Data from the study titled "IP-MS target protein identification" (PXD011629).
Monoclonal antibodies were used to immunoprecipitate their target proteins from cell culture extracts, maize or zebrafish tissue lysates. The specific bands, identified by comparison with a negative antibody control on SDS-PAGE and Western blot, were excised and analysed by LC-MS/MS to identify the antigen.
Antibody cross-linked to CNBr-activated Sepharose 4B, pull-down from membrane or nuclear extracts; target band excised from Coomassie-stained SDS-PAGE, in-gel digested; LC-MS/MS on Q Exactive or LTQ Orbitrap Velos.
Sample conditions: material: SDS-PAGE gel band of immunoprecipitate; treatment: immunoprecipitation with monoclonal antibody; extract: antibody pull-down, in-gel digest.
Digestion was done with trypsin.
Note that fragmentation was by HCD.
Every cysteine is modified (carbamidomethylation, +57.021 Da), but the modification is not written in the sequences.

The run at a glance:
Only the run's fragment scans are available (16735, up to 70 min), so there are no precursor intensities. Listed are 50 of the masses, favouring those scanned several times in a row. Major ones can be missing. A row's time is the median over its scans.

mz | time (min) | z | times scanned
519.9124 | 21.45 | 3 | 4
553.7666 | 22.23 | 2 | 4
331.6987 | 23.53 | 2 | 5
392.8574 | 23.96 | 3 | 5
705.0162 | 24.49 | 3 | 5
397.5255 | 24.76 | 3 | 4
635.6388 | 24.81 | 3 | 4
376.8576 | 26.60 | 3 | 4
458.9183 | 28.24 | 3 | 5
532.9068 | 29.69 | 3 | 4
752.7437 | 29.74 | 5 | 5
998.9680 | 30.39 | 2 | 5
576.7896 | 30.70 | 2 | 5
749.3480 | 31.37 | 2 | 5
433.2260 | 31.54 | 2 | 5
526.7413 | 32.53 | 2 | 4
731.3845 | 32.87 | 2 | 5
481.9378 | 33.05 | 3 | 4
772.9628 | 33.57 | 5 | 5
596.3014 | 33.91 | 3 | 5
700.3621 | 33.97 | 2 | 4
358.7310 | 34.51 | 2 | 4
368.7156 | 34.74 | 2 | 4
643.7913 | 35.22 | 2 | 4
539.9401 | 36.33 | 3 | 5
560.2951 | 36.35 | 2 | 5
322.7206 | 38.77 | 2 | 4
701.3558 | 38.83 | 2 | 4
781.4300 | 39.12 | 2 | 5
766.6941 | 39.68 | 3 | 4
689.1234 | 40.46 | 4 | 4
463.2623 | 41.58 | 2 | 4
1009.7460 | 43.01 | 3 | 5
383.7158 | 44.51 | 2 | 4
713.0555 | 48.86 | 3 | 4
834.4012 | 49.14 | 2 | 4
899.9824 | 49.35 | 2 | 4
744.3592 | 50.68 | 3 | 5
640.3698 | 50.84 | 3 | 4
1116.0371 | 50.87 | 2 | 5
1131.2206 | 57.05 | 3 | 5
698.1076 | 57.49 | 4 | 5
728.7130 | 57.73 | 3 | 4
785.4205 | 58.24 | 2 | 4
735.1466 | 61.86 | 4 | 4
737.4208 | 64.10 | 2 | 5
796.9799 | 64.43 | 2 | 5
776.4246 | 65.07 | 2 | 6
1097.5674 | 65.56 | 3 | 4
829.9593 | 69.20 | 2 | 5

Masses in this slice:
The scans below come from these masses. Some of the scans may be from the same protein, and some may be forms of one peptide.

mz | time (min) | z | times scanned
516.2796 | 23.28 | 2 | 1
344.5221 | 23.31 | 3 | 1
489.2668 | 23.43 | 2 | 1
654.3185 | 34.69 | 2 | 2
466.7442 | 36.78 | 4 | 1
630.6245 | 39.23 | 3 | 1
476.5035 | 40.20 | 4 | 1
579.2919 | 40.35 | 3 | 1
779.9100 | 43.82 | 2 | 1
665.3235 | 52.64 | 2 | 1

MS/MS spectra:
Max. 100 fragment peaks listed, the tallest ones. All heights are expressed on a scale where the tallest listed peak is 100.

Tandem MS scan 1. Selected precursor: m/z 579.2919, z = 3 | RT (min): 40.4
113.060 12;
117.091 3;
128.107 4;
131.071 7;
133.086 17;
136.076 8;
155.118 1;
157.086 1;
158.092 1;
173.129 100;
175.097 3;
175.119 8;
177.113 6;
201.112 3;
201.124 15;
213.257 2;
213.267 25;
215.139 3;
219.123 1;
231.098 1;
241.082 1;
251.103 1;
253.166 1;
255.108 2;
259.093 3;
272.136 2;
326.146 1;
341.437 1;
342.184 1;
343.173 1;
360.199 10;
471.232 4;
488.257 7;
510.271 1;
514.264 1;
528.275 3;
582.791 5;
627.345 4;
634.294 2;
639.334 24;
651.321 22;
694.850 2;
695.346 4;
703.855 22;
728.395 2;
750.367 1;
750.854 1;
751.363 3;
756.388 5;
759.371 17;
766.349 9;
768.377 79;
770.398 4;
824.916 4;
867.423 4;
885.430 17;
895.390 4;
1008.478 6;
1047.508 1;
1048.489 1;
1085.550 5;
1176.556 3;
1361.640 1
Proposed peptide: SLEELRLEDYQANR
P(correct): 99%
Fragment ions:
y1 175.119
y3 360.199
y4 488.257
y5 651.321
y6 766.349
y7 895.390
y8 1008.478
y9²⁺ 582.791
y10²⁺ 639.334
y11²⁺ 703.855
y12²⁺ 768.377
y13²⁺ 824.916
b2 201.124
b6 728.395
b9 1085.550
y1-NH3 158.092
y2-NH3 272.136
y3-NH3 343.173
y4-NH3 471.232
y5-NH3 634.294
y11-H2O²⁺ 694.850
y11-NH3²⁺ 695.346
y12-H2O²⁺ 759.371
a2 173.129
internal EE-CO 231.098
internal EE-H2O 241.082
internal EE 259.093
internal RLED 514.264
internal EELR 528.275
imm. Y 136.076

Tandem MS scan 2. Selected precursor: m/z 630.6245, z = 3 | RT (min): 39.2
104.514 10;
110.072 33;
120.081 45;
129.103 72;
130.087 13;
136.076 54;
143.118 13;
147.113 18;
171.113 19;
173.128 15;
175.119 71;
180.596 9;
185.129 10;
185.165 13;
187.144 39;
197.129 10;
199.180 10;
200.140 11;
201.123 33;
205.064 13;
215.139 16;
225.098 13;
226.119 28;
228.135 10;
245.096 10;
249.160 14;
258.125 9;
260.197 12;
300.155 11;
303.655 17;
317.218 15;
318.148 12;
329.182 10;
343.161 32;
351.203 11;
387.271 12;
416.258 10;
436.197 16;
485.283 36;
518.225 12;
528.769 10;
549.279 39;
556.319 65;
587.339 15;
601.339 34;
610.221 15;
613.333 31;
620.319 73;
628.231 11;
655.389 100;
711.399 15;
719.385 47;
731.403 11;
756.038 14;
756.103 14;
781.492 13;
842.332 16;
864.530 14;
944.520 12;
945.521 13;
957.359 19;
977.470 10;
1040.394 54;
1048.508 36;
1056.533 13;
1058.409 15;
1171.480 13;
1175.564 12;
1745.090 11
Proposed peptide: HSN[+0.9840]SNSVDDTIVALNM[+15.9949]R
P(correct): 50%
Alternatives: HSNSN[+0.9840]SVDDTIVALNM[+15.9949]R (45%)
The doubt is over which residue is modified.
Fragment ions under the best match:
y1 175.119
y3 436.197
y4 549.279
y5 620.319
y6 719.385
b2 225.098
b6 628.231
b8 842.332
b9 957.359
b10 1058.409
b11 1171.480
y4-CH4SO 485.283
y5-CH4SO 556.319
y6-CH4SO 655.389
b6-H2O 610.221
b10-H2O 1040.394
imm. H 110.072

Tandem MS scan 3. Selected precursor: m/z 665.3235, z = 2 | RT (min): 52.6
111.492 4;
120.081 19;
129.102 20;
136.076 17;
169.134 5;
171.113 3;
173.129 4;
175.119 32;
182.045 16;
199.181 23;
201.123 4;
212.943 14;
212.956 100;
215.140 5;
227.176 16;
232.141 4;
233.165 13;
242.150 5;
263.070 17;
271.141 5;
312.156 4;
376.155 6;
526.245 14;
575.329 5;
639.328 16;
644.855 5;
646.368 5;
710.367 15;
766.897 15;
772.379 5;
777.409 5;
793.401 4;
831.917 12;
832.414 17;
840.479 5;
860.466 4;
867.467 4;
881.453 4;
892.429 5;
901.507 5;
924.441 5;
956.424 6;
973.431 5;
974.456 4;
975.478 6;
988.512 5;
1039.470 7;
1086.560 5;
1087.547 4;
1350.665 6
Proposed peptide: LLM[+15.9949]DMALFM[+15.9949]GR
P(correct): 90%
Alternatives: LLMDM[+15.9949]ALFM[+15.9949]GR (5%)
The doubt is over which residue is modified.
Fragment ions under the best match:
y1 175.119
y2 232.141
y4 526.245
y5 639.328
y6 710.367
y8 956.424
b2 227.176
y5-CH4SO 575.329
y6-CH4SO 646.368
y7-CH4SO 777.409
y9-CH4SO 1039.470
a2 199.181
internal LM[+15.9949]D 376.155
imm. F 120.081

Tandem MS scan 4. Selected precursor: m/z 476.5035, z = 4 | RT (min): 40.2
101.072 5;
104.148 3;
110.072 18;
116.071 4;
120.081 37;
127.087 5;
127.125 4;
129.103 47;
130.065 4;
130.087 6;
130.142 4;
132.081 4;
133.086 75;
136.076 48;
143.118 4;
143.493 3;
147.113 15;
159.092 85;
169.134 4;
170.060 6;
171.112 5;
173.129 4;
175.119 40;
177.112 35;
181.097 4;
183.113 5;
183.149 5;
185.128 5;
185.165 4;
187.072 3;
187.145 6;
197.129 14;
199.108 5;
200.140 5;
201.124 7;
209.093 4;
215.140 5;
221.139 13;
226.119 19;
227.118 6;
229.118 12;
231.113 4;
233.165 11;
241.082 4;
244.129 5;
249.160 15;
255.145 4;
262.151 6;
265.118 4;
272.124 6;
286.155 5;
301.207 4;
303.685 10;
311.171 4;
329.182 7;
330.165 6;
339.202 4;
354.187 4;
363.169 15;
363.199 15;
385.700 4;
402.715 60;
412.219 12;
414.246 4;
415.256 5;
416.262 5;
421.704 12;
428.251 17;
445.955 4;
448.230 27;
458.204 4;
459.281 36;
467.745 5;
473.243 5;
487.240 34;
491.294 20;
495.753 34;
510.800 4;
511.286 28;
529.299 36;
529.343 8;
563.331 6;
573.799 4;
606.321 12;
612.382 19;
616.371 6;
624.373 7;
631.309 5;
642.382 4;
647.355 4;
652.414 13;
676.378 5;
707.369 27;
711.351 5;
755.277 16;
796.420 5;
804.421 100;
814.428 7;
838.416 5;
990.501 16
Proposed peptide: KAEVTLDGVWPTDKTSR
P(correct): 99%
Fragment ions:
y1 175.119
y2 262.151
y3 363.199
y4 491.294
y5 606.321
y6 707.369
y6²⁺ 354.187
y7 804.421
y7²⁺ 402.715
y8 990.501
y8²⁺ 495.753
y10²⁺ 573.799
y11²⁺ 631.309
b2 200.140
b3 329.182
b4 428.251
b5 529.299
b6 642.382
b8 814.428
y8-NH3²⁺ 487.240
b2-NH3 183.113
b3-H2O 311.171
b5-H2O 511.286
b6-H2O 624.373
b8-H2O 796.420
internal PT-CO 171.112
internal VT-CO 173.129
internal PT-H2O 181.097
internal TL-CO 187.145
internal TL-H2O 197.129
internal PT 199.108
internal VT 201.124
internal TL 215.140
internal EV 229.118
internal DK 244.129
internal DGV 272.124
internal VW 286.155
internal EVT 330.165
internal DGVW 458.204
imm. W 159.092

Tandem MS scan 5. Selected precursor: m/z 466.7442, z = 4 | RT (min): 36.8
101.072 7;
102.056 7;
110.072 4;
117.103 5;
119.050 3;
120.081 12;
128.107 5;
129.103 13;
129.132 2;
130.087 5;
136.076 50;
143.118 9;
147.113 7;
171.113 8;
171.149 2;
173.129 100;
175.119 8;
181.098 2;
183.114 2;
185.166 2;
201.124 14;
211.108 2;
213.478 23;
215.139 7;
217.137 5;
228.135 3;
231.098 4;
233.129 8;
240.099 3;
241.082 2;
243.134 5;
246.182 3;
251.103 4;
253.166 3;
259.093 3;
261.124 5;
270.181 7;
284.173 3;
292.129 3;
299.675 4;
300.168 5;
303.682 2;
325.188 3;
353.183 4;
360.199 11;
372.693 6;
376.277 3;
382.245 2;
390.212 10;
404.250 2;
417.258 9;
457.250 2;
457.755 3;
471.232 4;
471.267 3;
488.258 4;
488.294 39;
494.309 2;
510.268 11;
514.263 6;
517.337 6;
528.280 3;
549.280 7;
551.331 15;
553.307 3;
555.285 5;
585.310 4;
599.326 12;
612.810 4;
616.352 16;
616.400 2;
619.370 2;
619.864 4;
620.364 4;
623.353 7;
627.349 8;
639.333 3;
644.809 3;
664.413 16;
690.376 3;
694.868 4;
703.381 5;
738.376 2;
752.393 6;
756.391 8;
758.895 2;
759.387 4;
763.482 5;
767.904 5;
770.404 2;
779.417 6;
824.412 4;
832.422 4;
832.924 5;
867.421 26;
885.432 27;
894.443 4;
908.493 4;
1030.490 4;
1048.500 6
Against scan 1, the neutral mass is about 128.09 Da heavier. Shared peaks include scan 1's b2. Moved by the same mass, divided by the ion's charge: that scan's y3 to 488.294 (y4 here), y4 to 616.352 (y5 here), y5 to 779.417 (y6 here), y6 to 894.443 (y7 here), y10²⁺ to 703.381 (y11²⁺ here).
Proposed peptide: SLEELRLEDYQANRK
P(correct): 99%
Fragment ions:
y1 147.113
y3 417.258
y4 488.294
y5 616.352
y6 779.417
y6²⁺ 390.212
y7 894.443
y11²⁺ 703.381
y12²⁺ 767.904
y13²⁺ 832.422
y13³⁺ 555.285
b2 201.124
y1-H2O 129.103
y1-NH3 130.087
y4-NH3 471.267
y5-NH3 599.326
y5-NH3²⁺ 300.168
y11-NH3²⁺ 694.868
y12-H2O²⁺ 758.895
y12-NH3²⁺ 759.387
b2-H2O 183.114
a2 173.129
internal LE-CO 215.139
internal EE-CO 231.098
internal EE-H2O 241.082
internal LE 243.134
internal EE 259.093
internal YQ 292.129
internal RLED 514.263
internal EELR 528.280
imm. Q 101.072
imm. E 102.056
imm. Y 136.076
y13²⁺+i 832.924
Another precursor seems to contribute: GLVLGPIHK, charge 2, m/z 467.30; its peaks: b2 171.113, b3 270.181, y2 284.173, y4 494.309, y5 551.331, y6 664.413, y7 763.482

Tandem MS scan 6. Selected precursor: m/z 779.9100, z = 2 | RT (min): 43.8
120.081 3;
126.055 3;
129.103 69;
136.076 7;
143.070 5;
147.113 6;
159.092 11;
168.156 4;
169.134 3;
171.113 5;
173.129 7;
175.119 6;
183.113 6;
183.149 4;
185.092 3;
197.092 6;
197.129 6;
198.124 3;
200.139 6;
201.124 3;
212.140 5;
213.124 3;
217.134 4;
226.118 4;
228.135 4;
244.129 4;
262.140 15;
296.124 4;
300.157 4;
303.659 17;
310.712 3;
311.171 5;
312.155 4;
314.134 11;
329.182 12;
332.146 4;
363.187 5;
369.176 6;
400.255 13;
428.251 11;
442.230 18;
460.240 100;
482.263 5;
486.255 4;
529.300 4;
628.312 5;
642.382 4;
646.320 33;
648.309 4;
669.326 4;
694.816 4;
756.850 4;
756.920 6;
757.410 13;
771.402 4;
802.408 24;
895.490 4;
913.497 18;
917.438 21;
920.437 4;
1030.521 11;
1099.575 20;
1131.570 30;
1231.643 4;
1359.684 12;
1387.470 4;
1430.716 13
Compared with scan 4, this peptide measures about 344.18 Da lighter. Recurring here: scan 4's b2, b3, b4, b5 and b6. Moved by the same mass: that scan's y4 to 147.113 (y1 here), y5 to 262.140 (y2 here), y6 to 363.187 (y3 here), y7 to 460.240 (y4 here), y8 to 646.320 (y5 here).
Proposed peptide: KAEVTLDGVWPTDK
P(correct): 99%
Fragment ions:
y1 147.113
y2 262.140
y3 363.187
y4 460.240
y5 646.320
y7 802.408
y8 917.438
y9 1030.521
y10 1131.570
y12 1359.684
y13 1430.716
b2 200.139
b3 329.182
b4 428.251
b5 529.300
b6 642.382
b7 757.410
b9 913.497
b10 1099.575
y1-H2O 129.103
y2-H2O 244.129
y4-H2O 442.230
y5-H2O 628.312
b2-NH3 183.113
b3-H2O 311.171
b3-NH3 312.155
b9-H2O 895.490
a4 400.255
p-NH3²⁺ 771.402
internal VT-CO 173.129
internal VT 201.124
internal PTD-H2O 296.124
internal AEV 300.157
internal PTD 314.134
imm. W 159.092

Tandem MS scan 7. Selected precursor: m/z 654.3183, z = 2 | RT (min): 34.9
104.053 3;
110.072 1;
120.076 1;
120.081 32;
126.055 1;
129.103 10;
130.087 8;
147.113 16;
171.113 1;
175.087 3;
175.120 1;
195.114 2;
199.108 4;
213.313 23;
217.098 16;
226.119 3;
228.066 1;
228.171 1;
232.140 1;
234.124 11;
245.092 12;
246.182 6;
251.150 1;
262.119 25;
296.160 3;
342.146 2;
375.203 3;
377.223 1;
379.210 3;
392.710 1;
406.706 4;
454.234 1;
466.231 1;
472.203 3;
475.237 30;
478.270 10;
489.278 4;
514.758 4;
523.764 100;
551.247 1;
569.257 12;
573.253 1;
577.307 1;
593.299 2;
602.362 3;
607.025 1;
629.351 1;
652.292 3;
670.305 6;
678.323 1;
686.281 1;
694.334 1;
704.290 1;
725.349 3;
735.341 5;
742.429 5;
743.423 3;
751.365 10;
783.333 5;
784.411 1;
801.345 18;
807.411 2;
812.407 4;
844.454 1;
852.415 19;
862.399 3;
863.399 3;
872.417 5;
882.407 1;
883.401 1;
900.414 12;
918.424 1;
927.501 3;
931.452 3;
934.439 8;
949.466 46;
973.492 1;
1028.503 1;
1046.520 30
Proposed peptide: FNPPTGTDTMVK
P(correct): 99%
Fragment ions:
y1 147.113
y2 246.182
y3 377.223
y4 478.270
y5 593.299
y7 751.365
y8 852.415
y9 949.466
y9²⁺ 475.237
y10 1046.520
y10²⁺ 523.764
b2 262.119
y1-H2O 129.103
y1-NH3 130.087
y2-H2O 228.171
y9-H2O 931.452
y9-H2O²⁺ 466.231
y10-H2O 1028.503
y10-H2O²⁺ 514.758
b2-NH3 245.092
b3-NH3 342.146
a2 234.124
internal PT-CO 171.113
internal PP 195.114
internal PT 199.108
internal PPT 296.160
internal PTGTD 472.203
internal PPTGTD 569.257
internal PTGTDT 573.253
imm. M 104.053
imm. F 120.081

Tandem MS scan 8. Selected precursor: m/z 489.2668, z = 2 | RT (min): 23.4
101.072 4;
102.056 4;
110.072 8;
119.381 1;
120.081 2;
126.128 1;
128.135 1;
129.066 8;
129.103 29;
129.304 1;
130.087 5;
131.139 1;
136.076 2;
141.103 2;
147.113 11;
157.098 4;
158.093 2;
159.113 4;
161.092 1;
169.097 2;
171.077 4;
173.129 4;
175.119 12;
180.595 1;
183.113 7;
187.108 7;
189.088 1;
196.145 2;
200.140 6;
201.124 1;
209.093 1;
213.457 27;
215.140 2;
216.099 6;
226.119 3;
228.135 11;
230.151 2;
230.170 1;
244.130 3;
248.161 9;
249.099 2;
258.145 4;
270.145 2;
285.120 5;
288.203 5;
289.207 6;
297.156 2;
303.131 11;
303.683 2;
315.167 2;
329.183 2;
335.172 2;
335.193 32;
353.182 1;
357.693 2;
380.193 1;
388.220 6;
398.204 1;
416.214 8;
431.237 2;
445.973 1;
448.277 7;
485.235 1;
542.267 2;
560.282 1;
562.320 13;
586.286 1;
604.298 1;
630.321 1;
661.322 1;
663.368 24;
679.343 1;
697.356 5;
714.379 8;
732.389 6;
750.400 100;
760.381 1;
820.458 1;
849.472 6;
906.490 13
Proposed peptide: AGVSTNISTK
P(correct): 99%
Fragment ions:
y1 147.113
y2 248.161
y3 335.193
y4 448.277
y5 562.320
y6 663.368
y7 750.400
y8 849.472
y9 906.490
b2 129.066
b3 228.135
b4 315.167
b5 416.214
y1-H2O 129.103
y1-NH3 130.087
y2-H2O 230.151
y7-H2O 732.389
b4-H2O 297.156
b5-H2O 398.204
a2 101.072
a3 200.140
a5 388.220
internal GV 157.098
internal VS-CO 159.113
internal ST-CO 161.092
internal VS-H2O 169.097
internal ST-H2O 171.077
internal IS-CO 173.129
internal IS-H2O 183.113
internal VS 187.108
internal ST 189.088
internal IS 201.124
internal TN 216.099
internal GVS-H2O 226.119
internal GVS 244.130
internal STN-H2O 285.120
internal STN 303.131
internal TNI 329.183

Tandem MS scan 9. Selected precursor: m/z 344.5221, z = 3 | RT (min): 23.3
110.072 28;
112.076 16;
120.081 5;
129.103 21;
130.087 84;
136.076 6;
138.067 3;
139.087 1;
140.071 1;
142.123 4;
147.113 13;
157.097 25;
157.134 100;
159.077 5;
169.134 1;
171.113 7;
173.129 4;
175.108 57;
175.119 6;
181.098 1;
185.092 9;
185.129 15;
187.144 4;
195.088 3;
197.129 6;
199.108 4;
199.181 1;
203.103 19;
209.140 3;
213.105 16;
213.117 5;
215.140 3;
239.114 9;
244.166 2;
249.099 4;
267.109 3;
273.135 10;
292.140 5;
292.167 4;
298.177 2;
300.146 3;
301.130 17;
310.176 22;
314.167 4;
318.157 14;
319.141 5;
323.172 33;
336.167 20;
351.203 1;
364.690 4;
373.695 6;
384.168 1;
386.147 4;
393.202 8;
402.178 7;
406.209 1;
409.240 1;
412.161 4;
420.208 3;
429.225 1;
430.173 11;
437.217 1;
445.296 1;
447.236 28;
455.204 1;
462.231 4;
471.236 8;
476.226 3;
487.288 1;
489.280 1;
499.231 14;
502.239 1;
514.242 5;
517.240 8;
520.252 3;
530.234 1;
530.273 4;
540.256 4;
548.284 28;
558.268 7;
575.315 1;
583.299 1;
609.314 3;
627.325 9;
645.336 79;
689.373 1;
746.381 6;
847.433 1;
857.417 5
Proposed peptide: ALTTPTHYK
P(correct): 99%
Fragment ions:
y1 147.113
y2 310.176
y3 447.236
y4 548.284
y5 645.336
y5²⁺ 323.172
y6 746.381
y6²⁺ 373.695
y7 847.433
b2 185.129
y1-H2O 129.103
y1-NH3 130.087
y2-H2O 292.167
y3-H2O 429.225
y4-H2O 530.273
y5-H2O 627.325
y5-H2O²⁺ 314.167
y6-H2O²⁺ 364.690
a2 157.134
internal TP-CO 171.113
internal TT-CO 175.108
internal TP-H2O 181.098
internal TT-H2O 185.092
internal LT-CO 187.144
internal LT-H2O 197.129
internal TP 199.108
internal TT 203.103
internal LT 215.140
internal TH 239.114
internal HY-CO 273.135
internal HY 301.130
internal PTH-H2O 318.157
internal PTH 336.167
internal THY-H2O 384.168
internal THY 402.178
internal TPTH 437.217
internal PTHY 499.231
imm. H 110.072
imm. Y 136.076

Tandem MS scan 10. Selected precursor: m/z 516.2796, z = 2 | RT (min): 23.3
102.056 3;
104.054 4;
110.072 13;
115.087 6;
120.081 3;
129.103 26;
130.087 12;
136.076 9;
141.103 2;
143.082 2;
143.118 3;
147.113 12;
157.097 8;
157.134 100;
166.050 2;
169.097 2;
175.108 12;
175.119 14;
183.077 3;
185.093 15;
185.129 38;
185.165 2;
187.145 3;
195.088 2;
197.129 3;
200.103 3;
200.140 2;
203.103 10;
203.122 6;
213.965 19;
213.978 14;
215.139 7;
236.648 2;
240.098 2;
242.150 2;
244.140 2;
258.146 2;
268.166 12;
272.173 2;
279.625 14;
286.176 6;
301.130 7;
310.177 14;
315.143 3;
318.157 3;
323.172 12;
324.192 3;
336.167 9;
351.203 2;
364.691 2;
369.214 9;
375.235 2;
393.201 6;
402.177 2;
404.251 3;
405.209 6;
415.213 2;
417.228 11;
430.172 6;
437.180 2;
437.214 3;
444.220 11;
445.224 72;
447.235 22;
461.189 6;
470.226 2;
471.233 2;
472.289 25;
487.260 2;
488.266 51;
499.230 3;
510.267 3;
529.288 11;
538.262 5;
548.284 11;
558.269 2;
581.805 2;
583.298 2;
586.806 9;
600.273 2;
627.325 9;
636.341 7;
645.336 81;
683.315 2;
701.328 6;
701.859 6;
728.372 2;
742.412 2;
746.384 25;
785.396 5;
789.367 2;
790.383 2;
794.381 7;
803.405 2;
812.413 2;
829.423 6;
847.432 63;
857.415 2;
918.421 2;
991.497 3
The same neutral mass as scan 9, in a different charge state and at about the same time. The peaks in common include that scan's y1, y2, y3, y4, y5, y5²⁺, y6 and y7.
Proposed peptide: ALTTPTHYK
P(correct): 99%
Fragment ions:
y1 147.113
y2 310.177
y3 447.235
y4 548.284
y5 645.336
y5²⁺ 323.172
y6 746.384
y7 847.432
b2 185.129
b3 286.176
y1-H2O 129.103
y1-NH3 130.087
y5-H2O 627.325
y6-H2O 728.372
y6-H2O²⁺ 364.691
y7-H2O 829.423
y7-H2O²⁺ 415.213
b3-H2O 268.166
b4-H2O 369.214
a2 157.134
internal TT-CO 175.108
internal TT-H2O 185.093
internal LT-CO 187.145
internal LT-H2O 197.129
internal TT 203.103
internal LT 215.139
internal HY 301.130
internal PTH-H2O 318.157
internal PTH 336.167
internal THY 402.177
internal TPTH 437.214
internal PTHY 499.230
imm. H 110.072
imm. Y 136.076
Another precursor seems to contribute: HGHEPAEDSDPLSR, charge 3, m/z 516.23; its peaks: y1 175.119, b2 195.088, y3 375.235, b4 461.189, y4 472.289, y8 918.421

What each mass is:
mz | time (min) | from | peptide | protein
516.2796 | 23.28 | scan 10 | ALTTPTHYK | NUP98
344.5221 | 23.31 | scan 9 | ALTTPTHYK | NUP98
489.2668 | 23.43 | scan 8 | AGVSTNISTK | NUP98
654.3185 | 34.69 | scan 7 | FNPPTGTDTMVK | NUP98
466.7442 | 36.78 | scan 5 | SLEELRLEDYQANRK | NUP98
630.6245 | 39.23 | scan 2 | HSN[+0.9840]SNSVDDTIVALNM[+15.9949]R (site uncertain) | NUP98
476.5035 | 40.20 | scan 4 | KAEVTLDGVWPTDKTSR | NUP98
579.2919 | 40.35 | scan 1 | SLEELRLEDYQANR | NUP98
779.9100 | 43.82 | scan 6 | KAEVTLDGVWPTDK | NUP98
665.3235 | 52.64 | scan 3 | LLM[+15.9949]DMALFM[+15.9949]GR (site uncertain) | NUP98

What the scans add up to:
- Scans 1, 2, 3, 4, 5, 6, 7, 8, 9 and 10: 9 peptides of Nuclear pore complex protein Nup98-Nup96 (NUP98, P52948, Homo sapiens). These scans cover residues 164-185, 199-213, 543-551, 678-694, 818-834 and 1131-1141 of its 1817 residues.